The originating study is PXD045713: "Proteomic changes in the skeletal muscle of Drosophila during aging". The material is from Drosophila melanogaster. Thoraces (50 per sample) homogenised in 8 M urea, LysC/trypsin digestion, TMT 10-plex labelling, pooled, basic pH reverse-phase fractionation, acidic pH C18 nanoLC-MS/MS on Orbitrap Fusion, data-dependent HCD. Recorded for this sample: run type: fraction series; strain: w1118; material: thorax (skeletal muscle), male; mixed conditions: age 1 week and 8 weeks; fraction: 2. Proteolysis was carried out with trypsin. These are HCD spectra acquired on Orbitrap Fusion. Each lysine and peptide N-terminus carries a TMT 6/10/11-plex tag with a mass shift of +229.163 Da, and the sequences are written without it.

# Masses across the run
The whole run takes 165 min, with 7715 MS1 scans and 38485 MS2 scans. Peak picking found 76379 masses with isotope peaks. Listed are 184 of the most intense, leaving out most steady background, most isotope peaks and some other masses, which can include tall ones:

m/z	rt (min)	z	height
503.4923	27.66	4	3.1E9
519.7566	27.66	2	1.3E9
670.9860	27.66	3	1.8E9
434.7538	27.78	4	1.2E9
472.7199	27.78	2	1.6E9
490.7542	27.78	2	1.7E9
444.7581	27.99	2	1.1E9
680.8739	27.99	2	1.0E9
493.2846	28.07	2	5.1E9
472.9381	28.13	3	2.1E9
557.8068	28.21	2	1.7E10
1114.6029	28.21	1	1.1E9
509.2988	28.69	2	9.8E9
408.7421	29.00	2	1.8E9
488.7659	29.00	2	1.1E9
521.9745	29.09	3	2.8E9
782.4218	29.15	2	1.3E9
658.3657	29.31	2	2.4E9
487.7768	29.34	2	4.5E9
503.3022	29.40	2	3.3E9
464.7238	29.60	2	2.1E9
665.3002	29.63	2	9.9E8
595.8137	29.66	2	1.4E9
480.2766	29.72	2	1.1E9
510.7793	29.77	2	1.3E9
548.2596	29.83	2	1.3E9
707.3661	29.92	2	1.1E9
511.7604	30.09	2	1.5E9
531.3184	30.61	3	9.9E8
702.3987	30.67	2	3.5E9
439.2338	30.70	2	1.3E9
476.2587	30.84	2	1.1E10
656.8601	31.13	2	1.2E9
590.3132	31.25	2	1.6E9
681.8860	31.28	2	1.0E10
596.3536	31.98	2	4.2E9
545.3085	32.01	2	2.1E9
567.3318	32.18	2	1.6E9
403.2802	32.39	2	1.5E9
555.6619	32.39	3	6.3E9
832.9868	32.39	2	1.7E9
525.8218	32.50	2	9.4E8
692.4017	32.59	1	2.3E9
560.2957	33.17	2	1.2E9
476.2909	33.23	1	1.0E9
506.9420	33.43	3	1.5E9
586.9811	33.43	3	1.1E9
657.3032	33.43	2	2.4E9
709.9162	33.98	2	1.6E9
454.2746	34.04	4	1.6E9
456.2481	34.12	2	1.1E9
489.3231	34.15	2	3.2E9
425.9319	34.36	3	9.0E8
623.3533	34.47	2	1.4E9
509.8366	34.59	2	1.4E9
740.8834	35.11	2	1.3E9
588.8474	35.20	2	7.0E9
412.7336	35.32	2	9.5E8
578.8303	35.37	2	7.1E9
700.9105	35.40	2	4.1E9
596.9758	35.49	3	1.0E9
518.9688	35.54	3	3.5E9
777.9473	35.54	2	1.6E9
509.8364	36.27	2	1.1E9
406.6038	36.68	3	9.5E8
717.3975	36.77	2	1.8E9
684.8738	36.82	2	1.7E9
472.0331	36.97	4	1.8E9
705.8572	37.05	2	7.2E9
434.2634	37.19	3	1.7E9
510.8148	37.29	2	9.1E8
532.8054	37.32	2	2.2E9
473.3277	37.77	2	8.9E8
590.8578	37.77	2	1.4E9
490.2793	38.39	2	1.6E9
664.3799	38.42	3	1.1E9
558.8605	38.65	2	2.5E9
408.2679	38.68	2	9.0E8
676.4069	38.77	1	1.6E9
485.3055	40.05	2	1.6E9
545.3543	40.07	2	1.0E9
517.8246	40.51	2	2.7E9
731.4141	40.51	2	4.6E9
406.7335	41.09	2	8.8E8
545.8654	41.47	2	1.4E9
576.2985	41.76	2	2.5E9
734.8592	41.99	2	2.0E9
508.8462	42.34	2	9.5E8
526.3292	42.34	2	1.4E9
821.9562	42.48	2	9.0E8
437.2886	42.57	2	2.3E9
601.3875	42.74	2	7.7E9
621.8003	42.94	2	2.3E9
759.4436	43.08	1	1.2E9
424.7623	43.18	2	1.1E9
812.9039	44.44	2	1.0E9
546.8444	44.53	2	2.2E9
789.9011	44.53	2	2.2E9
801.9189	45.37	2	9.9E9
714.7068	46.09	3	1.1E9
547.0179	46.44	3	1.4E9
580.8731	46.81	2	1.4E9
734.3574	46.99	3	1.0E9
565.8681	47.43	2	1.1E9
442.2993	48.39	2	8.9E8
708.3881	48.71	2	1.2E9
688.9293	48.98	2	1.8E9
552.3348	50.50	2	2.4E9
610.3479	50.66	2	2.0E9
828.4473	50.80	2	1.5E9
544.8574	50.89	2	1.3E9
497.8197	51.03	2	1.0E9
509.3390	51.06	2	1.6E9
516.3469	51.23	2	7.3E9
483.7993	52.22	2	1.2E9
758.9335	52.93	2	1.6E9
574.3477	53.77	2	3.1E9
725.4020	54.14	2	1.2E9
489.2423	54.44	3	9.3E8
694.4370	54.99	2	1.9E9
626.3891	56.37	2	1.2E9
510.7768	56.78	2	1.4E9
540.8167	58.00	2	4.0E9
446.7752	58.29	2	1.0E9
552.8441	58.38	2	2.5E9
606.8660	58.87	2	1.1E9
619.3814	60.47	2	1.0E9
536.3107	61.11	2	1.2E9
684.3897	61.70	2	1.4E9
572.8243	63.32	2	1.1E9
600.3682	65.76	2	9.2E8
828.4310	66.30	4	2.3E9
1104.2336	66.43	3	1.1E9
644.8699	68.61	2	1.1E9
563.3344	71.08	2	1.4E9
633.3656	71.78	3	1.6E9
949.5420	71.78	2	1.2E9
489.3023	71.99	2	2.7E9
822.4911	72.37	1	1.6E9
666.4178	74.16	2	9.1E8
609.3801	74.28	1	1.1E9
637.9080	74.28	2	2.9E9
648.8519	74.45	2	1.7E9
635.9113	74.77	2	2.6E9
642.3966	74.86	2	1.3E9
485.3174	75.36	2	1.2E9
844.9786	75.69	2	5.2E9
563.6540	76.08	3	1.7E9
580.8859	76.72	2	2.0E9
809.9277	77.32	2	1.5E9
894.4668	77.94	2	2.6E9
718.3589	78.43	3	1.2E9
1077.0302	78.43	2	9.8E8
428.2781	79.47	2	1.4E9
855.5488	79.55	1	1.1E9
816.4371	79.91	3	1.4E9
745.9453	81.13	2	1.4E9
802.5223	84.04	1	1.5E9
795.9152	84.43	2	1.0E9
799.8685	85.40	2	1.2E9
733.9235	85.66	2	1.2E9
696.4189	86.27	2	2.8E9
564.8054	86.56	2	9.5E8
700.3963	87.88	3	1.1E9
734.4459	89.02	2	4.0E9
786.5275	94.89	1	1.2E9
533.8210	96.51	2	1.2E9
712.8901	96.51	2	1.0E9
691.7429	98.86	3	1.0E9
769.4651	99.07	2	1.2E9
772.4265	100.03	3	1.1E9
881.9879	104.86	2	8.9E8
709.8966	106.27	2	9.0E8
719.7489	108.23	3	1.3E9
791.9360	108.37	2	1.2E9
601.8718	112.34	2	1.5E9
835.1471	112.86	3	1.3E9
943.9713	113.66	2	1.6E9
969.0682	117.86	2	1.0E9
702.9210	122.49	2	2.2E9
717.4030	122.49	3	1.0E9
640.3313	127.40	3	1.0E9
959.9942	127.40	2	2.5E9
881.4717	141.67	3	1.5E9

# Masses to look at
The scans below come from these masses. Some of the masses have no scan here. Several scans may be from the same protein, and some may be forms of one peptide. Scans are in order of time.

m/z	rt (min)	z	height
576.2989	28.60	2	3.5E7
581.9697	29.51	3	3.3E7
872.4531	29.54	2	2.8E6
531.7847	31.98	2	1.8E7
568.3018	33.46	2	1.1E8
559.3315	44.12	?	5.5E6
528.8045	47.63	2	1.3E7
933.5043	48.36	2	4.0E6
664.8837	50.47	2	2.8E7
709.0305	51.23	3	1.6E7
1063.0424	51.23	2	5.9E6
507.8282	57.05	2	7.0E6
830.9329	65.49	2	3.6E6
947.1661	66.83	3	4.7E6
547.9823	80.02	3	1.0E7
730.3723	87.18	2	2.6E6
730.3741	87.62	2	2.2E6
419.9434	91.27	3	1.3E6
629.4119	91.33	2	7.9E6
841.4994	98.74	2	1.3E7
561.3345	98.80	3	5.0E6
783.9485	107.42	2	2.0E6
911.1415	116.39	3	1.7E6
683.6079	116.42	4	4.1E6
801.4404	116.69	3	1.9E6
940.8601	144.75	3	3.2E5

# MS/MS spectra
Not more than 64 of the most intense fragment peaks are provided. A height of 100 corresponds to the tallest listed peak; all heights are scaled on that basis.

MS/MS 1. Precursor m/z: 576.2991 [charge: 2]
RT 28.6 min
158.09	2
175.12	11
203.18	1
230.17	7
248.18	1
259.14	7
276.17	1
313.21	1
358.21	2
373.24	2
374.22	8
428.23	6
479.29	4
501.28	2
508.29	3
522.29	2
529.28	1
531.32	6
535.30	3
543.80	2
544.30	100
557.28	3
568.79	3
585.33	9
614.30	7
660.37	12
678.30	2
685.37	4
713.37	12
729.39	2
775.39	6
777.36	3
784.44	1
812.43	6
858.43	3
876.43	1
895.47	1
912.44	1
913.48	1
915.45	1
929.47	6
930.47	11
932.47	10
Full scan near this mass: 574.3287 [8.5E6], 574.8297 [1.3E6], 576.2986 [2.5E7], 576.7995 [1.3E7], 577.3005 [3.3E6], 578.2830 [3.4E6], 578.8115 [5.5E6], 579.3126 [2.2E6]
Candidate: M[+15.9949]DEGVVTR
P(correct): 0.99
Not ruled out: none found
Protein: AT08919p (Ar7, Q8T492)
Annotation: 158.09 y(1)-NH3, 175.12 y(1), 230.17 tag ion, 259.14 y(2)-NH3, 276.17 y(2), 358.21 y(3)-NH3, 428.23 b(2)-CH4SO, 531.32 y(5), 544.30 p-CH4SO^2+, 557.28 b(3)-CH4SO, 614.30 b(4)-CH4SO, 660.37 y(6), 678.30 b(4), 713.37 b(5)-CH4SO, 775.39 y(7), 777.36 b(5), 812.43 b(6)-CH4SO, 876.43 b(6), 913.48 b(7)-CH4SO

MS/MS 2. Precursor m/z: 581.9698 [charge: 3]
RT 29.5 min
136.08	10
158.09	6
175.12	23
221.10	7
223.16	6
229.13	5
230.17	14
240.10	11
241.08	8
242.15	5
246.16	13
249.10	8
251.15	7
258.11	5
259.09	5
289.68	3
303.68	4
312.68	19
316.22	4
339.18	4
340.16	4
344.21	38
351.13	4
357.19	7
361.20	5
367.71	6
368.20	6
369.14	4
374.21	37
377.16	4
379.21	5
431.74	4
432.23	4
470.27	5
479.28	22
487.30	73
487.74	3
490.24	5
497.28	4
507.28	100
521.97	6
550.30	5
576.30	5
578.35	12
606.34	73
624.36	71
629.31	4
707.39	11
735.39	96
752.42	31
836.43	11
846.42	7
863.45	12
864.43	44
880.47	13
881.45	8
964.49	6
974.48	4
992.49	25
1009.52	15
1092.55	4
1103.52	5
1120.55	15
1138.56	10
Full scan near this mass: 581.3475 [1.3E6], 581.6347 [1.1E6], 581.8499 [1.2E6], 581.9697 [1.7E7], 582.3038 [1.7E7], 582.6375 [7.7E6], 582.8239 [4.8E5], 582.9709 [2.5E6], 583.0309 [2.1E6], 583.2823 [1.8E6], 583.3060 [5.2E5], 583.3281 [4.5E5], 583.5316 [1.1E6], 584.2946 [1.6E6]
Candidate: NYVEEQQHLQAR
P(correct): 0.99
Not ruled out: none found
Protein: Ubiquinol-cytochrome c reductase complex assembly factor 5 (sloth1, Q9W3T5)
Annotation: 136.08 imm(Y), 158.09 y(1)-NH3, 175.12 y(1), 223.16 int(HL-CO), 229.13 y(2)-NH3, 230.17 tag ion, 240.10 int(EQ-H2O), 241.08 int(EE-H2O), 242.15 int(LQ), 246.16 y(2), 251.15 int(HL), 258.11 int(EQ), 259.09 int(EE), 312.68 y(5)^2+, 316.22 a(1), 344.21 b(1), 357.19 y(3)-NH3, 368.20 y(6)-NH3^2+, 374.21 y(3), 379.21 int(QHL), 432.23 y(7)-NH3^2+, 470.27 y(4)-NH3, 479.28 a(2), 487.30 y(4), 507.28 b(2), 576.30 p-NH3^3+, 578.35 a(3), 606.34 b(3), 624.36 y(5), 629.31 b(8)^2+, 707.39 a(4), 735.39 b(4), 752.42 y(6), 836.43 a(5), 846.42 b(5)-H2O, 863.45 y(7)-NH3, 864.43 b(5), 880.47 y(7), 964.49 a(6), 974.48 b(6)-H2O, 992.49 b(6), 1009.52 y(8), 1092.55 a(7), 1103.52 b(7)-NH3, 1120.55 b(7), 1138.56 y(9)

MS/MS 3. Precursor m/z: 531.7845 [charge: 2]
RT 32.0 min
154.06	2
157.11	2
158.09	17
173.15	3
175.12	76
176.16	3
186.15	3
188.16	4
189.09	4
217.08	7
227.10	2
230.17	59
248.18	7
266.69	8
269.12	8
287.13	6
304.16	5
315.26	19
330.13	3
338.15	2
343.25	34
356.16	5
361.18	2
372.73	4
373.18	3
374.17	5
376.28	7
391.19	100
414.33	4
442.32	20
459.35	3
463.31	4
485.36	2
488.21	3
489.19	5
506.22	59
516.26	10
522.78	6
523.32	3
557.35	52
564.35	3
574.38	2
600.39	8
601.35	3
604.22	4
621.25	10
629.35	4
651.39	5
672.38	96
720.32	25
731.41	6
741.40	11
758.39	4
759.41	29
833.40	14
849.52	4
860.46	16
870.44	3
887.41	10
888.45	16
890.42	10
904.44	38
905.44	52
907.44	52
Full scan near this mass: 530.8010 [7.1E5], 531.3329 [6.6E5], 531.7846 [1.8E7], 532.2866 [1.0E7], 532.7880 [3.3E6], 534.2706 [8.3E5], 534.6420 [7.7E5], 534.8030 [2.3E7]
Candidate: LVDDSER
P(correct): 0.99
Not ruled out: none found
Protein: Dynein heavy chain, cytoplasmic (Dhc64C, P37276)
Annotation: 157.11 y(1)-H2O, 158.09 y(1)-NH3, 175.12 y(1), 189.09 int(SE-CO), 217.08 int(SE), 230.17 tag ion, 287.13 y(2)-NH3, 304.16 y(2), 315.26 a(1), 330.13 int(VDD), 343.25 b(1), 373.18 y(3)-H2O, 374.17 y(3)-NH3, 391.19 y(3), 414.33 a(2), 442.32 b(2), 488.21 y(4)-H2O, 489.19 y(4)-NH3, 506.22 y(4), 522.78 p-H2O^2+, 557.35 b(3), 604.22 y(5)-NH3, 621.25 y(5), 672.38 b(4), 720.32 y(6), 731.41 a(5), 741.40 b(5)-H2O, 759.41 b(5), 860.46 a(6), 870.44 b(6)-H2O, 888.45 b(6)

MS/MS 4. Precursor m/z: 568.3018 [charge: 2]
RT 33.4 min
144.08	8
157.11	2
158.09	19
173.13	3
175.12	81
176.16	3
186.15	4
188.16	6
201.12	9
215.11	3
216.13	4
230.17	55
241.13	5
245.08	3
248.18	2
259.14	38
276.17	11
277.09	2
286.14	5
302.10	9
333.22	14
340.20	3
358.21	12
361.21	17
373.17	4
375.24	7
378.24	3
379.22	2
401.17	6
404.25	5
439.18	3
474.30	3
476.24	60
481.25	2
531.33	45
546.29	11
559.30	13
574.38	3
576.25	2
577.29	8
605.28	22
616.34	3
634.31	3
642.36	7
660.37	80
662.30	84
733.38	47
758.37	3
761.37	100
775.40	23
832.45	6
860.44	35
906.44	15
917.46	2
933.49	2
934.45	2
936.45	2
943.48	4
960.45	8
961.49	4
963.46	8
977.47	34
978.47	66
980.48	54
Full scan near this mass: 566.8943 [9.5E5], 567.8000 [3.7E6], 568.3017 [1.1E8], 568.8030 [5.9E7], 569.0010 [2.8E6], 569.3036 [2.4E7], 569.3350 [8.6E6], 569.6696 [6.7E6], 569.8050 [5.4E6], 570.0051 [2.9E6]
Compared with scan 1, this peptide measures about 15.99 Da lighter. Recurring here: that scan's y(1), y(2), y(5), y(6) and y(7). Moved by the same mass: that scan's b(4) to 662.30, b(5) to 761.37, b(6) to 860.44.
Candidate: MDEGVVTR
P(correct): 0.99
Not ruled out: none found
Protein: AT08919p (Ar7, Q8T492)
Annotation: 157.11 y(1)-H2O, 158.09 y(1)-NH3, 173.13 int(VT-CO), 175.12 y(1), 201.12 int(VT), 230.17 tag ion, 245.08 int(DE), 259.14 y(2)-NH3, 276.17 y(2), 286.14 int(EGV), 302.10 int(DEG), 333.22 a(1), 358.21 y(3)-NH3, 361.21 b(1), 375.24 y(3), 401.17 int(DEGV), 474.30 y(4), 476.24 b(2), 531.33 y(5), 559.30 p-H2O^2+, 577.29 a(3), 605.28 b(3), 634.31 a(4), 642.36 y(6)-H2O, 660.37 y(6), 662.30 b(4), 733.38 a(5), 758.37 y(7)-NH3, 761.37 b(5), 775.40 y(7), 832.45 a(6), 860.44 b(6), 933.49 a(7), 943.48 b(7)-H2O, 961.49 b(7)

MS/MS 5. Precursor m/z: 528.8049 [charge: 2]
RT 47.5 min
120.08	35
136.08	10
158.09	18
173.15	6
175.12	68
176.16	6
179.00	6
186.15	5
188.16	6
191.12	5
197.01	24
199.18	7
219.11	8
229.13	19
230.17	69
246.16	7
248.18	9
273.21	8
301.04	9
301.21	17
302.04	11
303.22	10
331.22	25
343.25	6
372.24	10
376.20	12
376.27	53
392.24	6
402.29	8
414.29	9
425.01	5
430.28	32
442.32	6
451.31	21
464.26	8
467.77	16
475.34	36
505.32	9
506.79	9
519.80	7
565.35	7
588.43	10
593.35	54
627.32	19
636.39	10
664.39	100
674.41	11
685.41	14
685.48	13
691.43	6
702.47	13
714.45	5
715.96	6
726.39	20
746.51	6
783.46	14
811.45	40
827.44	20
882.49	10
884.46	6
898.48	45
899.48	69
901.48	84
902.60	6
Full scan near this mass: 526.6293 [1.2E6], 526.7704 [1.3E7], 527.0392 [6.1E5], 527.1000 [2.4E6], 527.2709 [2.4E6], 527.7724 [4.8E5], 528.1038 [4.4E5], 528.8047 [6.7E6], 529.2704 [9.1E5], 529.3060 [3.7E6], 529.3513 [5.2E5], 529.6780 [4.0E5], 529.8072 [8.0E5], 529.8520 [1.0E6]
Candidate: TVYAFAR
P(correct): 0.99
Not ruled out: none found
Protein: Phosphoacetylglucosamine mutase (nst, Q9VTZ4)
Annotation: 120.08 imm(F), 136.08 imm(Y), 158.09 y(1)-NH3, 175.12 y(1), 191.12 int(AF-CO), 219.11 int(AF), 229.13 y(2)-NH3, 230.17 tag ion, 246.16 y(2), 303.22 a(1), 331.22 b(1), 376.20 y(3)-NH3, 402.29 a(2), 430.28 b(2), 464.26 y(4), 519.80 p-H2O^2+, 565.35 a(3), 593.35 b(3), 627.32 y(5), 636.39 a(4), 664.39 b(4), 726.39 y(6), 783.46 a(5), 811.45 b(5), 882.49 b(6)

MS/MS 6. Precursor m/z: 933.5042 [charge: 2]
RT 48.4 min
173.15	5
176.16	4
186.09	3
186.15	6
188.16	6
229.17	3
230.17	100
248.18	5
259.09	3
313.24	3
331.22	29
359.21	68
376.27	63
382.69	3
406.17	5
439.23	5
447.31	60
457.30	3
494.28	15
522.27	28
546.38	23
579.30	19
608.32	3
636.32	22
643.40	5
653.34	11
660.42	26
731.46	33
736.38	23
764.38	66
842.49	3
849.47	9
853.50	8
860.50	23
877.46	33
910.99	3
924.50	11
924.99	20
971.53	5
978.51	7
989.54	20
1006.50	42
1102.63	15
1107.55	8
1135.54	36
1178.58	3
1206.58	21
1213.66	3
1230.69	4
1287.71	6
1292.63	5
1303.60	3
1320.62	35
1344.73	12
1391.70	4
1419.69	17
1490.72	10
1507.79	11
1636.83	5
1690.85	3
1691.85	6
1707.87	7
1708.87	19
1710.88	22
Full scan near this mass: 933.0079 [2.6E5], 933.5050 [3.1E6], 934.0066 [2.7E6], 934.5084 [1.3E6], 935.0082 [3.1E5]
Candidate: EYGGQLEEANVAK
P(correct): 0.99
Not ruled out: none found
Protein: RH74717p (CG11550, Q4V5F0)
Annotation: 186.09 int(GQ), 230.17 tag ion, 259.09 int(EE), 331.22 a(1), 359.21 b(1), 376.27 y(1), 406.17 int(YGGQ), 447.31 y(2), 494.28 a(2), 522.27 b(2), 546.38 y(3), 579.30 b(3), 608.32 a(4), 636.32 b(4), 643.40 y(4)-NH3, 660.42 y(4), 731.46 y(5), 736.38 a(5), 764.38 b(5), 842.49 y(6)-H2O, 849.47 a(6), 860.50 y(6), 877.46 b(6), 924.50 p-H2O^2+, 924.99 p-NH3^2+, 971.53 y(7)-H2O, 978.51 a(7), 989.54 y(7), 1006.50 b(7), 1102.63 y(8), 1107.55 a(8), 1135.54 b(8), 1178.58 a(9), 1206.58 b(9), 1213.66 y(9)-NH3, 1230.69 y(9), 1287.71 y(10), 1292.63 a(10), 1303.60 b(10)-NH3, 1320.62 b(10), 1344.73 y(11), 1391.70 a(11), 1419.69 b(11), 1490.72 b(12), 1507.79 y(12)

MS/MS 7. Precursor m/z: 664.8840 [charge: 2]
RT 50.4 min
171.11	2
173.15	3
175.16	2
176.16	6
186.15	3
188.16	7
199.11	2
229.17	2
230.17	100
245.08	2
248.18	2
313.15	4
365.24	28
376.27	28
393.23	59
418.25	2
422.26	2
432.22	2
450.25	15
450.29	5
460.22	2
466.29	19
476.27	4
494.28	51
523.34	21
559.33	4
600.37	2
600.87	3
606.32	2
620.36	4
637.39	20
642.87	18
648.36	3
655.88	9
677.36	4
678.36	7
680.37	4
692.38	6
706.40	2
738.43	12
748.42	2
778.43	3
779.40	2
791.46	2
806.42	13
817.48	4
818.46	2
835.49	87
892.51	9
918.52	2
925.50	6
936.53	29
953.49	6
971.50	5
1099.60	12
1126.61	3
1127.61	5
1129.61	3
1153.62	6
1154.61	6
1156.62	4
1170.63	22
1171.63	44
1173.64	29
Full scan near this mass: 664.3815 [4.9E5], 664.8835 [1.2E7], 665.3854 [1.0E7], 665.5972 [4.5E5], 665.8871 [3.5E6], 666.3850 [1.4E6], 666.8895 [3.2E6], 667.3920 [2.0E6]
Candidate: YTPTNFK
P(correct): 0.99
Not ruled out: none found
Protein: NAD kinase 2, mitochondrial (Nadk2, A0A0B4KEG0)
Annotation: 171.11 int(TP-CO), 199.11 int(TP), 230.17 tag ion, 313.15 int(PTN), 365.24 a(1), 376.27 y(1), 393.23 b(1), 418.25 y(5)^2+, 460.22 int(PTNF), 466.29 a(2), 476.27 b(2)-H2O, 494.28 b(2), 523.34 y(2), 620.36 y(3)-NH3, 637.39 y(3), 655.88 p-H2O^2+, 692.38 b(4), 738.43 y(4), 778.43 a(5), 806.42 b(5), 817.48 y(5)-H2O, 818.46 y(5)-NH3, 835.49 y(5), 918.52 y(6)-H2O, 925.50 a(6), 936.53 y(6), 953.49 b(6)

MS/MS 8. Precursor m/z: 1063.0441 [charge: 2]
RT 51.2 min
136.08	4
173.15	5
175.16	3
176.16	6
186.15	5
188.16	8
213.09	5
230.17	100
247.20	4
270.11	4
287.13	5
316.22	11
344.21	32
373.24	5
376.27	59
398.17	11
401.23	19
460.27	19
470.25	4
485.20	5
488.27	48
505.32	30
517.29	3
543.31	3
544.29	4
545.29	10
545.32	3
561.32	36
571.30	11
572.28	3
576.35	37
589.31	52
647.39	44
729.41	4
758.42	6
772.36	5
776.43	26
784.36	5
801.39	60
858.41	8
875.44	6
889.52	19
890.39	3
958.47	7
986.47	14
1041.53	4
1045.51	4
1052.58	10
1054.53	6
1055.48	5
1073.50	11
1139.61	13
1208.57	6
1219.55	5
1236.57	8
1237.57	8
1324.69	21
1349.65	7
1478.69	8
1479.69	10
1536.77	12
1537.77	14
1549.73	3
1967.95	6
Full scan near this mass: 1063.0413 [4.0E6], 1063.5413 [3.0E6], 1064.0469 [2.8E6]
Candidate: NGSTPDGQSYLEAAEK
P(correct): 0.99
Not ruled out: none found
Protein: RE44624p (BcDNA:RE44624, Q8MYY7)
Annotation: 136.08 imm(Y), 213.09 int(PD), 230.17 tag ion, 270.11 int(PDG), 316.22 a(1), 344.21 b(1), 373.24 a(2), 376.27 y(1), 398.17 int(PDGQ), 401.23 b(2), 460.27 a(3), 470.25 b(3)-H2O, 485.20 int(PDGQS), 488.27 b(3), 505.32 y(2), 561.32 a(4), 571.30 b(4)-H2O, 572.28 b(4)-NH3, 576.35 y(3), 589.31 b(4), 647.39 y(4), 758.42 y(5)-H2O, 776.43 y(5), 784.36 b(6)-NH3, 801.39 b(6), 858.41 b(7), 889.52 y(6), 958.47 a(8), 986.47 b(8), 1045.51 a(9), 1052.58 y(7), 1054.53 p-NH3^2+, 1073.50 b(9), 1139.61 y(8), 1208.57 a(10), 1219.55 b(10)-NH3, 1236.57 b(10), 1237.57 b(10) M+1, 1324.69 y(10), 1349.65 b(11), 1478.69 b(12), 1479.69 b(12) M+1, 1536.77 y(12), 1537.77 y(12) M+1, 1549.73 b(13)

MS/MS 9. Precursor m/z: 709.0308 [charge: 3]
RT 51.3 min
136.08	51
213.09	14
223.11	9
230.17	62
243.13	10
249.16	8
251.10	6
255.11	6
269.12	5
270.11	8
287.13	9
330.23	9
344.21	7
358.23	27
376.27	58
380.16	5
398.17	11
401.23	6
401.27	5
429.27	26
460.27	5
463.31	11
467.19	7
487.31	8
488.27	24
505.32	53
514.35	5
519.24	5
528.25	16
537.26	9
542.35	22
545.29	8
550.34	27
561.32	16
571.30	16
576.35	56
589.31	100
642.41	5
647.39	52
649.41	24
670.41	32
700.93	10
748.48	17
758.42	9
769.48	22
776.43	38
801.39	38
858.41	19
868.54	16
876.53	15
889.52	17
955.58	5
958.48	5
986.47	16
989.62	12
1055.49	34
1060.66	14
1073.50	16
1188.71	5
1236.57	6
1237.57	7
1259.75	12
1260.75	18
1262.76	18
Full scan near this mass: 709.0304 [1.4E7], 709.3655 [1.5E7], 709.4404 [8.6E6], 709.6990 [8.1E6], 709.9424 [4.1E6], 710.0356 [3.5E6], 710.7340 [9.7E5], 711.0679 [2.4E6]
The same neutral mass as scan 8, at another charge and at about the same time. Recurring here: that scan's b(9), b(10), y(1), y(2), y(3), y(4), y(5) and y(6).
Candidate: NGSTPDGQSYLEAAEK
P(correct): 0.99
Not ruled out: none found
Protein: RE44624p (BcDNA:RE44624, Q8MYY7)
Annotation: 136.08 imm(Y), 213.09 int(PD), 223.11 int(SY-CO), 230.17 tag ion, 243.13 int(LE), 251.10 int(SY), 270.11 int(PDG), 344.21 b(1), 376.27 y(1), 398.17 int(PDGQ), 401.23 b(2), 460.27 a(3), 487.31 y(2)-H2O, 488.27 b(3), 505.32 y(2), 561.32 a(4), 571.30 b(4)-H2O, 576.35 y(3), 589.31 b(4), 647.39 y(4), 758.42 y(5)-H2O, 776.43 y(5), 801.39 b(6), 858.41 b(7), 889.52 y(6), 958.48 a(8), 986.47 b(8), 1055.49 b(9)-H2O, 1073.50 b(9), 1236.57 b(10), 1237.57 b(10) M+1
Probably mixed in: QALQVVSSK (2+, m/z 709.44): 429.27 b(2), 463.31 y(2), 542.35 b(3), 550.34 y(3), 649.41 y(4), 670.41 b(4), 748.48 y(5), 769.48 b(5), 868.54 b(6), 876.53 y(6), 955.58 b(7), 989.62 y(7), 1060.66 y(8)

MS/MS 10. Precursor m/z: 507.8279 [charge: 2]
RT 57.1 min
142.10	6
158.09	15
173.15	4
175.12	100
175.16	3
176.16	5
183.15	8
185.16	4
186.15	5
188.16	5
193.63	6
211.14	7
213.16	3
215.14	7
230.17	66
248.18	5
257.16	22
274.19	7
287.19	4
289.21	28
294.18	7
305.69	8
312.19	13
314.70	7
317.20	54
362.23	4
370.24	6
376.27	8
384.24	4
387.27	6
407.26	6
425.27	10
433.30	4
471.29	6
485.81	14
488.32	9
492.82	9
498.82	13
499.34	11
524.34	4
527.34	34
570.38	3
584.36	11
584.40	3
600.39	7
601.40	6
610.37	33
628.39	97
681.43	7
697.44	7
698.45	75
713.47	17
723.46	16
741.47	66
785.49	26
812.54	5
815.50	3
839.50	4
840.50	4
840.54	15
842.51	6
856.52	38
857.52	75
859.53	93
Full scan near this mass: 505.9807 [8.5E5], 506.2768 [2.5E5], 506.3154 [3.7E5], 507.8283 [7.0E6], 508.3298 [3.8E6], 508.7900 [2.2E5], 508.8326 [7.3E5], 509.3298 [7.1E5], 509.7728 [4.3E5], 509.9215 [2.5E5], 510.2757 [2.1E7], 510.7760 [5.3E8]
Candidate: SPITLVR
P(correct): 0.90
Not ruled out: none found
Annotation: 158.09 y(1)-NH3, 175.12 y(1), 183.15 int(PI-CO), 185.16 int(LV-CO), 211.14 int(PI), 213.16 int(LV), 215.14 int(IT), 230.17 tag ion, 257.16 y(2)-NH3, 274.19 y(2), 289.21 a(1), 294.18 int(PIT-H2O), 312.19 int(PIT), 317.20 b(1), 370.24 y(3)-NH3, 387.27 y(3), 425.27 int(PITL), 471.29 y(4)-NH3, 488.32 y(4), 498.82 p-H2O^2+, 499.34 a(3), 524.34 int(PITLV), 527.34 b(3), 600.39 a(4), 601.40 y(5), 610.37 b(4)-H2O, 628.39 b(4), 681.43 y(6)-NH3, 698.45 y(6), 713.47 a(5), 723.46 b(5)-H2O, 741.47 b(5), 812.54 a(6), 840.54 b(6)

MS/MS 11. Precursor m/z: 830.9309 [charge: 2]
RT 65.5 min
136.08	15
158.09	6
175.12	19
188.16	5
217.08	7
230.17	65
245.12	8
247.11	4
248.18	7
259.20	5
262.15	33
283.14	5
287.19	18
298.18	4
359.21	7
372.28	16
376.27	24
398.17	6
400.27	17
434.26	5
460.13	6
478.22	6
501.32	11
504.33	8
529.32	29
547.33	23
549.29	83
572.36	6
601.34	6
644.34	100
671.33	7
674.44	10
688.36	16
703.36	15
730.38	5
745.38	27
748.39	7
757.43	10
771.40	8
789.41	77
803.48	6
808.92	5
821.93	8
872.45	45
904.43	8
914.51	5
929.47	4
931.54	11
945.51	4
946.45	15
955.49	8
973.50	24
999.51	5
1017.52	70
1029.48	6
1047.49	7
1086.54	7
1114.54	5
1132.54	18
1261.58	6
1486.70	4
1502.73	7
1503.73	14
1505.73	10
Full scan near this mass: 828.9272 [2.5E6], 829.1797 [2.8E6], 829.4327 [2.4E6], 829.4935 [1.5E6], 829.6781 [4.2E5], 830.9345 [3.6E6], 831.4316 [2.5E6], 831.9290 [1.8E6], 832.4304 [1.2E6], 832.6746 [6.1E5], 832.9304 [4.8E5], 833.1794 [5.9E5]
Candidate: GLEDLDTPLSESR
P(correct): 0.99
Not ruled out: none found
Protein: Aspartyl beta-hydroxylase, isoform L (Asph, A0A0B4KFS5)
Annotation: 158.09 y(1)-NH3, 175.12 y(1), 217.08 int(DT), 230.17 tag ion, 245.12 y(2)-NH3, 259.20 a(1), 262.15 y(2), 287.19 b(1), 298.18 int(PLS), 372.28 a(2), 400.27 b(2), 478.22 y(4), 501.32 a(3), 529.32 b(3), 644.34 b(4), 671.33 y(6)-NH3, 688.36 y(6), 757.43 b(5), 771.40 y(7)-H2O, 789.41 y(7), 821.93 p-H2O^2+, 872.45 b(6), 904.43 y(8), 945.51 a(7), 955.49 b(7)-H2O, 973.50 b(7), 999.51 y(9)-H2O, 1017.52 y(9), 1114.54 y(10)-H2O, 1132.54 y(10), 1261.58 y(11)

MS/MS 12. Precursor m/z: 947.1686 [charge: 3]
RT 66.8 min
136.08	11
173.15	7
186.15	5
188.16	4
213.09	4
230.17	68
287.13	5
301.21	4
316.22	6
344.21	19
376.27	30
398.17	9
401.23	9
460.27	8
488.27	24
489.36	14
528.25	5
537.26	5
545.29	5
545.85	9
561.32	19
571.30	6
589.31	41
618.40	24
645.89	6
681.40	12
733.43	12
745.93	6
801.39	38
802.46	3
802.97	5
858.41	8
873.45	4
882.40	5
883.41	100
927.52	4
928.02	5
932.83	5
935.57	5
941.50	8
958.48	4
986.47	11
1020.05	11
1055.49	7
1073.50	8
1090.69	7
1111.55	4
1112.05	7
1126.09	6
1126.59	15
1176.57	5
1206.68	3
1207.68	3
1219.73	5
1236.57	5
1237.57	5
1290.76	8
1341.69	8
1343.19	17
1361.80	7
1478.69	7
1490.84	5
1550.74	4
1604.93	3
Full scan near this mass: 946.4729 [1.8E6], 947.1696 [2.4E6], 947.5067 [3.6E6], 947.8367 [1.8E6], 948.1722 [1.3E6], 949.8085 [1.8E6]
Compared with scan 8, this peptide measures about 714.41 Da heavier. The peaks in common include that scan's b(4), b(6), b(7), b(8), b(9), b(10), b(12) and y(1). Shifted by that mass: that scan's y(2) to 1219.73 (y(6) here), y(3) to 1290.76 (y(7) here), y(4) to 1361.80 (y(8) here), y(5) to 1490.84 (y(9) here).
Candidate: NGSTPDGQSYLEAAEKDEIK
P(correct): 0.99
Not ruled out: none found
Protein: RE44624p (BcDNA:RE44624, Q8MYY7)
Annotation: 136.08 imm(Y), 213.09 int(PD), 230.17 tag ion, 316.22 a(1), 344.21 b(1), 376.27 y(1), 398.17 int(PDGQ), 401.23 b(2), 460.27 a(3), 488.27 b(3), 489.36 y(2), 545.85 y(5)^2+, 561.32 a(4), 571.30 b(4)-H2O, 589.31 b(4), 618.40 y(3), 645.89 y(7)^2+, 681.40 y(8)^2+, 733.43 y(4), 745.93 y(9)^2+, 801.39 b(6), 802.46 y(10)^2+, 802.97 y(10)^2+ M+1, 858.41 b(7), 927.52 y(12)^2+, 928.02 y(12)^2+ M+1, 941.50 p-NH3^3+, 958.48 a(8), 986.47 b(8), 1020.05 y(14)^2+, 1055.49 b(9)-H2O, 1073.50 b(9), 1090.69 y(5), 1111.55 b(17)^2+, 1112.05 b(17)^2+ M+1, 1126.09 y(16)^2+, 1126.59 y(16)^2+ M+1, 1219.73 y(6), 1236.57 b(10), 1237.57 b(10) M+1, 1290.76 y(7), 1361.80 y(8), 1478.69 b(12), 1490.84 y(9)

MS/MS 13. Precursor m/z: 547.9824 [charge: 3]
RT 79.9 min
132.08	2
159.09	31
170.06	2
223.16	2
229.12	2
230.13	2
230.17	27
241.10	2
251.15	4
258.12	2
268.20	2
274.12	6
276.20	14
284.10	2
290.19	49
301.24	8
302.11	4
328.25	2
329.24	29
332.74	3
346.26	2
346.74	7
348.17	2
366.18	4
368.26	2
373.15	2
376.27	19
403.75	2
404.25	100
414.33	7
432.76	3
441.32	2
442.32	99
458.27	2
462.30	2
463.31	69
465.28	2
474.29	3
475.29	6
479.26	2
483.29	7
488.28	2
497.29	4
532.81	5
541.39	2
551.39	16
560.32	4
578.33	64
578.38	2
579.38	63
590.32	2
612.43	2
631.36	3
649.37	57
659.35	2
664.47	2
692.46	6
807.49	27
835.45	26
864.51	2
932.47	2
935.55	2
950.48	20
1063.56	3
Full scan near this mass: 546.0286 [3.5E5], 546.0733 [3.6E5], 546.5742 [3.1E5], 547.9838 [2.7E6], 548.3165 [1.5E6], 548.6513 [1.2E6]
Candidate: VLHLDWADSK
P(correct): 0.99
Not ruled out: none found
Protein: Serine protease inhibitor 88Ea (Spn88Ea, Q9VFC2)
Annotation: 159.09 imm(W), 223.16 int(LH-CO), 229.12 int(LD), 230.13 int(WA-CO), 230.17 tag ion, 251.15 int(LH), 258.12 int(WA), 274.12 int(DW-CO), 290.19 b(3)^2+, 301.24 a(1), 302.11 int(DW), 329.24 b(1), 346.74 b(4)^2+, 366.18 int(HLD), 373.15 int(DWA), 376.27 y(1), 404.25 b(5)^2+, 414.33 a(2), 442.32 b(2), 463.31 y(2), 479.26 int(LHLD), 488.28 b(6)-H2O^2+, 497.29 b(6)^2+, 532.81 b(7)^2+, 551.39 a(3), 560.32 y(3)-H2O, 578.33 y(3), 579.38 b(3), 590.32 b(8)^2+, 631.36 y(4)-H2O, 649.37 y(4), 664.47 a(4), 692.46 b(4), 807.49 b(5), 835.45 y(5), 932.47 y(6)-H2O, 950.48 y(6), 1063.56 y(7)

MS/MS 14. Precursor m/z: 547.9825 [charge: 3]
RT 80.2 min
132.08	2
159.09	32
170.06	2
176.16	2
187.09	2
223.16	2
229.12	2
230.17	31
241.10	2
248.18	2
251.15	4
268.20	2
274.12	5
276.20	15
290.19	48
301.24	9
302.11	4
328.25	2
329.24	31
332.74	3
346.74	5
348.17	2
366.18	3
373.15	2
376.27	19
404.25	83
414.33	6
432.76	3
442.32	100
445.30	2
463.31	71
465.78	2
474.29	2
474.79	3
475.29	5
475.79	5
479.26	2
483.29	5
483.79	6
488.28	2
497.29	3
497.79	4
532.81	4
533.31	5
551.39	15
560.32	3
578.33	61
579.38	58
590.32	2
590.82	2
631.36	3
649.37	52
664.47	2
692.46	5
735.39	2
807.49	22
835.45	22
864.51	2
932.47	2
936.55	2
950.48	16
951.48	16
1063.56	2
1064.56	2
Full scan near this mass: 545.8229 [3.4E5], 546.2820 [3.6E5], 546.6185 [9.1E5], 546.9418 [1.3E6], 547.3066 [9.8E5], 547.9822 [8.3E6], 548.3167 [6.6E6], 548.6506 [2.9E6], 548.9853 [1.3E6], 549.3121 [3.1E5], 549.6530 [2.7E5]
The same precursor as scan 13 and at about the same time. Shared peaks include that scan's b(8)^2+, y(1), y(2), y(3), y(4), y(5), y(6) and y(7).
Candidate: VLHLDWADSK
P(correct): 0.99
Not ruled out: none found
Protein: Serine protease inhibitor 88Ea (Spn88Ea, Q9VFC2)
Annotation: 159.09 imm(W), 223.16 int(LH-CO), 229.12 int(LD), 230.17 tag ion, 251.15 int(LH), 274.12 int(DW-CO), 290.19 b(3)^2+, 301.24 a(1), 302.11 int(DW), 329.24 b(1), 346.74 b(4)^2+, 366.18 int(HLD), 373.15 int(DWA), 376.27 y(1), 404.25 b(5)^2+, 414.33 a(2), 442.32 b(2), 445.30 y(2)-H2O, 463.31 y(2), 479.26 int(LHLD), 488.28 b(6)-H2O^2+, 497.29 b(6)^2+, 497.79 b(6)^2+ M+1, 532.81 b(7)^2+, 533.31 b(7)^2+ M+1, 551.39 a(3), 560.32 y(3)-H2O, 578.33 y(3), 579.38 b(3), 590.32 b(8)^2+, 590.82 b(8)^2+ M+1, 631.36 y(4)-H2O, 649.37 y(4), 664.47 a(4), 692.46 b(4), 807.49 b(5), 835.45 y(5), 932.47 y(6)-H2O, 950.48 y(6), 951.48 y(6) M+1, 1063.56 y(7), 1064.56 y(7) M+1

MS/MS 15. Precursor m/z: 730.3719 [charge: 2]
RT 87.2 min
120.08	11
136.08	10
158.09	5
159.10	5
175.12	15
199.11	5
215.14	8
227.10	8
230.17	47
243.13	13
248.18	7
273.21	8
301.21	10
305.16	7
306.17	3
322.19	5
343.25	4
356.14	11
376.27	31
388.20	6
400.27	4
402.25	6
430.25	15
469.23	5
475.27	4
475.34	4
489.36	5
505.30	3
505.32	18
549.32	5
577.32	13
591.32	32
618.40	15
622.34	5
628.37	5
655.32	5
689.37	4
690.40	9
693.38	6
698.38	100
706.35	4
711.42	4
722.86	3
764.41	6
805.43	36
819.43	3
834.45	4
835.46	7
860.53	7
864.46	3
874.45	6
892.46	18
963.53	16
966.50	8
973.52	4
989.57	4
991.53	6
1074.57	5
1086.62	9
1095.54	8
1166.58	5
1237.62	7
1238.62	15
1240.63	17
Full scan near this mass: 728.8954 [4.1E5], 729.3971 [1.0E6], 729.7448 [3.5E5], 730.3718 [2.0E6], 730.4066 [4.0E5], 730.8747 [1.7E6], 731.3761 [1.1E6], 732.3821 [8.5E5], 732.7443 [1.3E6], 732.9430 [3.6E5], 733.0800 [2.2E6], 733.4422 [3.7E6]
Candidate: AEFLDSVM[+15.9949]FR
P(correct): 0.99
Not ruled out: none found
Protein: Phosphoacetylglucosamine mutase (nst, Q9VTZ4)
Annotation: 120.08 imm(F), 158.09 y(1)-NH3, 175.12 y(1), 230.17 tag ion, 273.21 a(1), 301.21 b(1), 305.16 y(2)-NH3, 322.19 y(2), 402.25 a(2), 430.25 b(2), 549.32 a(3), 577.32 b(3), 591.32 y(5)-CH4SO, 655.32 y(5), 690.40 b(4), 698.38 p-CH4SO^2+, 706.35 y(6)-CH4SO, 805.43 b(5), 819.43 y(7)-CH4SO, 864.46 a(6), 874.45 b(6)-H2O, 892.46 b(6), 963.53 a(7), 966.50 y(8)-CH4SO, 973.52 b(7)-H2O, 991.53 b(7), 1074.57 b(8)-CH4SO, 1095.54 y(9)-CH4SO

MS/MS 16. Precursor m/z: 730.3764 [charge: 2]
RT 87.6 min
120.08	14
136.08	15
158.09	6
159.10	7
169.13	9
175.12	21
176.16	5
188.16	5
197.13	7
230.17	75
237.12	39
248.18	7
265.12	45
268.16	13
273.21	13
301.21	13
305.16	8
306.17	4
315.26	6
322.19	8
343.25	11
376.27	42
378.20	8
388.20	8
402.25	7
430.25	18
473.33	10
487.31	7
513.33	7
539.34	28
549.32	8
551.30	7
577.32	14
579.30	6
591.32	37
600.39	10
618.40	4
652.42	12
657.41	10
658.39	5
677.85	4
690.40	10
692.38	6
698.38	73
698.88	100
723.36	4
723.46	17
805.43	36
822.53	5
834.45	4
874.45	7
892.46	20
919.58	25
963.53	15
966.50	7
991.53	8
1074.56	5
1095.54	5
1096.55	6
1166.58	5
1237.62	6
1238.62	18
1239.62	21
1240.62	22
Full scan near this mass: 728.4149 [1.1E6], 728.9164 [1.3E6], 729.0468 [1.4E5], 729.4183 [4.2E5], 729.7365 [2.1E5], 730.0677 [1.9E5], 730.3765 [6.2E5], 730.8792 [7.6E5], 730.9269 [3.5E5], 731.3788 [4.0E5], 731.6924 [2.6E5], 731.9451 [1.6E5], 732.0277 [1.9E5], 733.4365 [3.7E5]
The same precursor as scan 15 and at about the same time. Recurring here: that scan's b(2), b(3), b(4), b(5), b(6), b(7), y(1) and y(2).
Candidate: AEFLDSVM[+15.9949]FR
P(correct): 0.99
Not ruled out: none found
Protein: Phosphoacetylglucosamine mutase (nst, Q9VTZ4)
Annotation: 120.08 imm(F), 158.09 y(1)-NH3, 175.12 y(1), 230.17 tag ion, 273.21 a(1), 301.21 b(1), 305.16 y(2)-NH3, 322.19 y(2), 402.25 a(2), 430.25 b(2), 549.32 a(3), 577.32 b(3), 591.32 y(5)-CH4SO, 690.40 b(4), 698.38 p-CH4SO^2+, 698.88 p-CH4SO^2+ M+1, 805.43 b(5), 874.45 b(6)-H2O, 892.46 b(6), 963.53 a(7), 966.50 y(8)-CH4SO, 991.53 b(7), 1074.56 b(8)-CH4SO, 1095.54 y(9)-CH4SO, 1096.55 y(9)-CH4SO M+1

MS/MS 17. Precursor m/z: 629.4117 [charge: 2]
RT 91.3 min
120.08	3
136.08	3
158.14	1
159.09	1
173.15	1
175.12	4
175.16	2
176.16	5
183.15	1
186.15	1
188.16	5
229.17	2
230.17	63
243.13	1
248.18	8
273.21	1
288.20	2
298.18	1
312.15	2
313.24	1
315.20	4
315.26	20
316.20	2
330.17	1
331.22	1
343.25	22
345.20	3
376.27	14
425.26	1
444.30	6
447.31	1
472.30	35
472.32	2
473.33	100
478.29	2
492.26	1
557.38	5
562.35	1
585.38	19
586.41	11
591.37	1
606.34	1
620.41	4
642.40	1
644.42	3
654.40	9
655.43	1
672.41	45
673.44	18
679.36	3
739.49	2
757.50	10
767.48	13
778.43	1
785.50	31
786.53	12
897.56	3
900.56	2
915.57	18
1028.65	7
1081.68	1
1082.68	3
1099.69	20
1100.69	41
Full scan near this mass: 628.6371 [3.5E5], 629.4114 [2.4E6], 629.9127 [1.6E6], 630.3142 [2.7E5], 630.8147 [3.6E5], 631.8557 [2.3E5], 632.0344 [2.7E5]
Candidate: IELSLPK
P(correct): 0.95
Not ruled out: none found
Protein: a variant or close relative of Serine protease inhibitor 88Ea (Spn88Ea, Q9VFC2)
Annotation: 230.17 tag ion, 243.13 int(EL), 298.18 int(SLP), 312.15 int(ELS-H2O), 315.26 a(1), 330.17 int(ELS), 343.25 b(1), 376.27 y(1), 444.30 a(2), 472.30 b(2), 473.33 y(2), 557.38 a(3), 585.38 b(3), 586.41 y(3), 620.41 p-H2O^2+, 644.42 a(4), 654.40 b(4)-H2O, 655.43 y(4)-H2O, 672.41 b(4), 673.44 y(4), 757.50 a(5), 767.48 b(5)-H2O, 785.50 b(5), 786.53 y(5), 897.56 y(6)-H2O, 915.57 y(6)

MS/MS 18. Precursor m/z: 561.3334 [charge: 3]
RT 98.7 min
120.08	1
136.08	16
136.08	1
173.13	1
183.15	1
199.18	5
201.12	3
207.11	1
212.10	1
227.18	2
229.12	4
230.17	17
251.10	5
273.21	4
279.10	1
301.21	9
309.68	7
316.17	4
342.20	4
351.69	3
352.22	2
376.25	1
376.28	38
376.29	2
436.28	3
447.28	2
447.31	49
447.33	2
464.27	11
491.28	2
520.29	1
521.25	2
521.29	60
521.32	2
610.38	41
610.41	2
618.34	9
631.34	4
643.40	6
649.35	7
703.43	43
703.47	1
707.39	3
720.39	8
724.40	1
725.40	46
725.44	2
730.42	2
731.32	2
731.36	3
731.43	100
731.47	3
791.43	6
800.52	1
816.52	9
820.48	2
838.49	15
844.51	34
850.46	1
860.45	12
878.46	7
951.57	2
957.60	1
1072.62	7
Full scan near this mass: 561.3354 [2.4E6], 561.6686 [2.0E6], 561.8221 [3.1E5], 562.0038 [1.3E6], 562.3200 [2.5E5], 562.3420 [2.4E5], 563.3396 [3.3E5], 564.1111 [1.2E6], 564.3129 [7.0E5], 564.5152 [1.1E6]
Candidate: AYGPIIIDYAK
P(correct): 0.99
Not ruled out: none found
Protein: Dynein heavy chain, cytoplasmic (Dhc64C, P37276)
Annotation: 136.08 imm(Y), 199.18 int(II-CO), 201.12 int(ID-CO), 227.18 int(II), 229.12 int(ID), 230.17 tag ion, 251.10 int(DY-CO), 273.21 a(1), 279.10 int(DY), 301.21 b(1), 342.20 int(IID), 376.28 y(1), 436.28 a(2), 447.31 y(2), 464.27 b(2), 521.29 b(3), 610.38 y(3), 618.34 b(4), 703.43 a(5), 707.39 y(4)-H2O, 725.40 y(4), 731.43 b(5), 816.52 a(6), 820.48 y(5)-H2O, 838.49 y(5), 844.51 b(6), 951.57 y(6), 957.60 b(7), 1072.62 b(8)

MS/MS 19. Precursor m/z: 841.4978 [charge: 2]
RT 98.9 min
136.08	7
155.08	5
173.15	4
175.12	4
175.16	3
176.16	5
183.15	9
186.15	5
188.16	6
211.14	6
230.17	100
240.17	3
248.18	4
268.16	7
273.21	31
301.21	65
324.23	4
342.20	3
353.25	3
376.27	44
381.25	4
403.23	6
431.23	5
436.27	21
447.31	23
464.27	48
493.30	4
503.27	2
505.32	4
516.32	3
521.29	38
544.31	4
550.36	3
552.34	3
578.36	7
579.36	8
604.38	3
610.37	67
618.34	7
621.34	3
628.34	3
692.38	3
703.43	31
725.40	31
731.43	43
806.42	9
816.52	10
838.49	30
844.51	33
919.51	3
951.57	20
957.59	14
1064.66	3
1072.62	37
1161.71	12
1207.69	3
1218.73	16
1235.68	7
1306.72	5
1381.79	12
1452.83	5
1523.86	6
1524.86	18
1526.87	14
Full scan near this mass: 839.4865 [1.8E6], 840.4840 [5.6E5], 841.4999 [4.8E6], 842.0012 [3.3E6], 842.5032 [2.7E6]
The same neutral mass as scan 18, in a different charge state and at about the same time. The peaks in common include scan 18's b(7), b(8), y(1), y(2), y(3), y(4), y(5) and y(6).
Candidate: AYGPIIIDYAK
P(correct): 0.99
Not ruled out: none found
Protein: Dynein heavy chain, cytoplasmic (Dhc64C, P37276)
Annotation: 136.08 imm(Y), 155.08 int(GP), 183.15 int(PI-CO), 211.14 int(PI), 230.17 tag ion, 268.16 int(GPI), 273.21 a(1), 301.21 b(1), 324.23 int(PII), 342.20 int(IID), 376.27 y(1), 381.25 int(GPII), 431.23 int(YGPI), 436.27 a(2), 447.31 y(2), 464.27 b(2), 493.30 a(3), 521.29 b(3), 552.34 int(PIIID), 610.37 y(3), 618.34 b(4), 703.43 a(5), 725.40 y(4), 731.43 b(5), 816.52 a(6), 838.49 y(5), 844.51 b(6), 951.57 y(6), 957.59 b(7), 1064.66 y(7), 1072.62 b(8), 1161.71 y(8), 1207.69 a(9), 1218.73 y(9), 1235.68 b(9), 1306.72 b(10), 1381.79 y(10)

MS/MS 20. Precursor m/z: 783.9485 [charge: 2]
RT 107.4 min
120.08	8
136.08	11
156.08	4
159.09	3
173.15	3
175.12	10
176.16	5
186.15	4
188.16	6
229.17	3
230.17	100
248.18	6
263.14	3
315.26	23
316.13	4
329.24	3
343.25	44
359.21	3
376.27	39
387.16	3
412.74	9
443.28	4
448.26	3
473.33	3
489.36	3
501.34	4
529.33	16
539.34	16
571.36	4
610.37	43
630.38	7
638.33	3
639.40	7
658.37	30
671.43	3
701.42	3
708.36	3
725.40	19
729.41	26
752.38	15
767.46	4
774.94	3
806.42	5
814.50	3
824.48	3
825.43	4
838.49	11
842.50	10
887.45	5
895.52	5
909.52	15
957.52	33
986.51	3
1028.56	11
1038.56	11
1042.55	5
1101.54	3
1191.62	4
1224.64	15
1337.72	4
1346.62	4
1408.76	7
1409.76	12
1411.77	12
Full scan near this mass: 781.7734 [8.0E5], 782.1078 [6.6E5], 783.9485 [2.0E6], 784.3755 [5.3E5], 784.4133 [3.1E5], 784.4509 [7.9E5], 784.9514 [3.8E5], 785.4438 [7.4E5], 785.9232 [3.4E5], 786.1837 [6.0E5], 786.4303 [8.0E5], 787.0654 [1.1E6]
Candidate: LWEAIDAYK
P(correct): 0.99
Not ruled out: none found
Protein: Aspartyl beta-hydroxylase, isoform L (Asph, A0A0B4KFS5)
Annotation: 136.08 imm(Y), 159.09 imm(W), 230.17 tag ion, 315.26 a(1), 316.13 int(WE), 343.25 b(1), 376.27 y(1), 387.16 int(WEA), 501.34 a(2), 529.33 b(2), 539.34 y(2), 610.37 y(3), 630.38 a(3), 658.37 b(3), 701.42 a(4), 725.40 y(4), 729.41 b(4), 774.94 p-H2O^2+, 814.50 a(5), 824.48 b(5)-H2O, 838.49 y(5), 842.50 b(5), 909.52 y(6), 957.52 b(6), 1028.56 b(7), 1038.56 y(7), 1191.62 b(8), 1224.64 y(8)

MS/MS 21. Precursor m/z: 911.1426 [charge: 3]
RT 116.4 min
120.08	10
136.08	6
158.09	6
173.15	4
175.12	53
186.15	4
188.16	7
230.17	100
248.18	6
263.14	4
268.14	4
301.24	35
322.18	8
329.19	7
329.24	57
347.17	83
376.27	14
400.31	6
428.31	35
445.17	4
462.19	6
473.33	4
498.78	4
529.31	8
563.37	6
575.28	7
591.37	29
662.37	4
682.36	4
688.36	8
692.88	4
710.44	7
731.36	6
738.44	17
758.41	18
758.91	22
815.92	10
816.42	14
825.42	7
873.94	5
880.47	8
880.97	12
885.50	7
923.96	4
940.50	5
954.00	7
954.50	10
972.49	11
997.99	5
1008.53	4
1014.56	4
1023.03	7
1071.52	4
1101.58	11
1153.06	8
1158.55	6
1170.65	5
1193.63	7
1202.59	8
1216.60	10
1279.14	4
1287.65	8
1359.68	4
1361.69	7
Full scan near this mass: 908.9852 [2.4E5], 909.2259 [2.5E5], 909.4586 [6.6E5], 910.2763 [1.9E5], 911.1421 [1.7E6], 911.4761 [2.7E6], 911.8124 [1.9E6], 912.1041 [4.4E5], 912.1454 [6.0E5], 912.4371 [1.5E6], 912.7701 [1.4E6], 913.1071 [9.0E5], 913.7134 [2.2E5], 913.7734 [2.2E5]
Candidate: VVYFFTDDKGEFHLLDGDR
P(correct): 0.99
Not ruled out: none found
Protein: Phosphoacetylglucosamine mutase (nst, Q9VTZ4)
Annotation: 120.08 imm(F), 136.08 imm(Y), 158.09 y(1)-NH3, 175.12 y(1), 230.17 tag ion, 263.14 int(VY), 301.24 a(1), 329.24 b(1), 347.17 y(3), 400.31 a(2), 428.31 b(2), 445.17 y(4)-NH3, 462.19 y(4), 563.37 a(3), 575.28 y(5), 591.37 b(3), 688.36 y(6), 710.44 a(4), 738.44 b(4), 758.41 y(11)^2+, 758.91 y(11)^2+ M+1, 815.92 y(12)^2+, 816.42 y(12)^2+ M+1, 825.42 y(7), 880.47 b(11)^2+, 880.97 b(11)^2+ M+1, 885.50 b(5), 923.96 y(14)^2+, 954.00 b(12)^2+, 954.50 b(12)^2+ M+1, 972.49 y(8), 1101.58 b(7), 1158.55 y(10), 1216.60 b(8), 1279.14 b(18)^2+

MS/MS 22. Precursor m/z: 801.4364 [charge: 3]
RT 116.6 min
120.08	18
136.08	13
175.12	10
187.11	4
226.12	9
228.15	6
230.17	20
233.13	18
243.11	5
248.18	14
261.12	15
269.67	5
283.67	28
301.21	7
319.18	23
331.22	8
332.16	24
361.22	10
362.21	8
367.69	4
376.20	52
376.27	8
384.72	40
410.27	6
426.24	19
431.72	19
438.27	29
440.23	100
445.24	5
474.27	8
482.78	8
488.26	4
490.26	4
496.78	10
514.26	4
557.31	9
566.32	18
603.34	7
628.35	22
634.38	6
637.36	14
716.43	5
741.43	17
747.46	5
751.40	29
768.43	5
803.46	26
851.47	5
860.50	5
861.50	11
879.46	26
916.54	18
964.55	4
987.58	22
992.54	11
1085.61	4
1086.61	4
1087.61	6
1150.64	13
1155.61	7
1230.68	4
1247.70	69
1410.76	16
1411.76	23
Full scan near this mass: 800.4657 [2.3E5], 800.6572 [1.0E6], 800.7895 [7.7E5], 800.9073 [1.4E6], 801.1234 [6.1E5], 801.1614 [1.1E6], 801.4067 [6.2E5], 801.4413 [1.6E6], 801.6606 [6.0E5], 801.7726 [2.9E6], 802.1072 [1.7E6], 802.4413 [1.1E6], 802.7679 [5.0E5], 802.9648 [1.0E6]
Candidate: AHQANQIYPYAISLIESVR
P(correct): 0.99
Not ruled out: none found
Protein: Dynein heavy chain, cytoplasmic (Dhc64C, P37276)
Annotation: 136.08 imm(Y), 175.12 y(1), 187.11 int(SV), 230.17 tag ion, 233.13 int(YP-CO), 243.11 int(NQ), 261.12 int(YP), 283.67 b(3)^2+, 301.21 b(1), 319.18 b(4)^2+, 332.16 int(PYA), 361.22 y(3), 367.69 b(5)-NH3^2+, 376.20 b(5)^2+, 410.27 a(2), 431.72 b(6)-NH3^2+, 438.27 b(2), 440.23 b(6)^2+, 445.24 int(PYAI), 488.26 b(7)-NH3^2+, 490.26 y(4), 496.78 b(7)^2+, 566.32 b(3), 603.34 y(5), 637.36 b(4), 716.43 y(6), 751.40 b(5), 803.46 y(7), 851.47 a(6), 879.46 b(6), 916.54 y(8), 964.55 a(7), 987.58 y(9), 992.54 b(7), 1150.64 y(10), 1155.61 b(8), 1247.70 y(11), 1410.76 y(12), 1411.76 y(12) M+1

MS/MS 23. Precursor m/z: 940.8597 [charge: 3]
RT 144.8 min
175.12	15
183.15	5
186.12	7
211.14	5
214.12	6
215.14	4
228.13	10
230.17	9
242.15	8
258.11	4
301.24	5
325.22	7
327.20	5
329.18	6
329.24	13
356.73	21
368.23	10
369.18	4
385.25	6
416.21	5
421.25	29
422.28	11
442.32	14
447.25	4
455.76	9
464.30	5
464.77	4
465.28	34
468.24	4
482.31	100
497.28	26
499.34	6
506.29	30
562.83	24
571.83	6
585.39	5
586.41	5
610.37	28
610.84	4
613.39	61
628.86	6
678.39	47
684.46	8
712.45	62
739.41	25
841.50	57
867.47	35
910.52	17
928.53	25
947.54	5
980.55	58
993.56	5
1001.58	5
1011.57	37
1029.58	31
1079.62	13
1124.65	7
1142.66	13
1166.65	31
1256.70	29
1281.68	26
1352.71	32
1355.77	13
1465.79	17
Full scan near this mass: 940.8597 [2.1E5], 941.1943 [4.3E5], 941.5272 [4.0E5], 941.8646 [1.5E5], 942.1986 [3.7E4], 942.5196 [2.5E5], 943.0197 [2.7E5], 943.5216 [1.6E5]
Candidate: VLGNVESTLNVLADSVLQEQPPLR
P(correct): 0.99
Not ruled out: none found
Protein: Dynein heavy chain, cytoplasmic (Dhc64C, P37276)
Annotation: 175.12 y(1), 183.15 int(PL-CO), 186.12 int(NV-CO), 211.14 int(PL), 214.12 int(NV), 215.14 int(TL), 228.13 int(LN), 230.17 tag ion, 242.15 int(LQ), 258.11 int(QE), 301.24 a(1), 327.20 int(LNV), 329.18 int(TLN), 329.24 b(1), 368.23 y(3)-NH3, 385.25 y(3), 416.21 int(STLN), 442.32 b(2), 464.30 y(4)-H2O, 465.28 y(4)-NH3, 482.31 y(4), 499.34 b(3), 585.39 a(4), 610.37 y(5), 613.39 b(4), 684.46 a(5), 712.45 b(5), 739.41 y(6), 841.50 b(6), 867.47 y(7), 910.52 b(7)-H2O, 928.53 b(7), 980.55 y(8), 1001.58 a(8), 1011.57 b(8)-H2O, 1029.58 b(8), 1079.62 y(9), 1124.65 b(9)-H2O, 1142.66 b(9), 1166.65 y(10), 1256.70 b(10), 1281.68 y(11), 1352.71 y(12), 1355.77 b(11), 1465.79 y(13)

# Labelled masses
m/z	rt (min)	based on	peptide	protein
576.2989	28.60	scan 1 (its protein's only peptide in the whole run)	M[+15.9949]DEGVVTR	Ar7 (rests on one peptide)
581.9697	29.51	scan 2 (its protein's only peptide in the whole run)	NYVEEQQHLQAR	sloth1 (rests on one peptide)
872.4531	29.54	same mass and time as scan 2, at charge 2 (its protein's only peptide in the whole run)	NYVEEQQHLQAR	sloth1 (rests on one peptide)
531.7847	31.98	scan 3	LVDDSER	Dhc64C
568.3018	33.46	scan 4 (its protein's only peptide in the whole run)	MDEGVVTR	Ar7 (rests on one peptide)
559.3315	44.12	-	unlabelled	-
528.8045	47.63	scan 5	TVYAFAR	nst
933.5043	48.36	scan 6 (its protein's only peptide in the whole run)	EYGGQLEEANVAK	RH74717p (Q4V5F0) (rests on one peptide)
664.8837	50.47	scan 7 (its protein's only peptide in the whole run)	YTPTNFK	Nadk2 (rests on one peptide)
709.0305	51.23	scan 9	NGSTPDGQSYLEAAEK	RE44624p (Q8MYY7)
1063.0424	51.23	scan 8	NGSTPDGQSYLEAAEK	RE44624p (Q8MYY7)
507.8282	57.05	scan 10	SPITLVR	-
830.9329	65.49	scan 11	GLEDLDTPLSESR	Asph
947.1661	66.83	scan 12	NGSTPDGQSYLEAAEKDEIK	RE44624p (Q8MYY7)
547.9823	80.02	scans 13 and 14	VLHLDWADSK	Spn88Ea
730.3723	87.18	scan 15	AEFLDSVM[+15.9949]FR	nst
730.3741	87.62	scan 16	AEFLDSVM[+15.9949]FR	nst
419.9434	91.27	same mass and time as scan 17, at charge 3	IELSLPK	a variant or close relative of Spn88Ea
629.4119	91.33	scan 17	IELSLPK	a variant or close relative of Spn88Ea
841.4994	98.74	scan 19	AYGPIIIDYAK	Dhc64C
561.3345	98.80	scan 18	AYGPIIIDYAK	Dhc64C
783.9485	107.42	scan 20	LWEAIDAYK	Asph
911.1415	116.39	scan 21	VVYFFTDDKGEFHLLDGDR	nst
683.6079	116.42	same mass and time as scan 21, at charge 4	VVYFFTDDKGEFHLLDGDR	nst
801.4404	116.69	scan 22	AHQANQIYPYAISLIESVR	Dhc64C
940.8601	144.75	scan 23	VLGNVESTLNVLADSVLQEQPPLR	Dhc64C

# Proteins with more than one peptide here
- Scans 3, 18, 19, 22 and 23: 4 peptides of Dynein heavy chain, cytoplasmic (Dhc64C, P37276). These scans cover residues 762-780, 1091-1101, 1770-1793 and 2822-2828 of its 4639 residues.
- Scans 5, 15, 16 and 21: 3 peptides of Phosphoacetylglucosamine mutase (nst, Q9VTZ4). These scans cover residues 7-13, 35-44 and 289-307 of its 549 residues.
- Scans 8, 9 and 12: 2 peptides of RE44624p (BcDNA:RE44624, Q8MYY7). These scans cover residues 98-117 of its 121 residues.
- Scans 11 and 20: 2 peptides of Aspartyl beta-hydroxylase, isoform L (Asph, A0A0B4KFS5). These scans cover residues 76-88 and 627-635 of its 991 residues.
- Scans 13, 14 and 17: 2 peptides of Serine protease inhibitor 88Ea (Spn88Ea, Q9VFC2) or of its close relatives.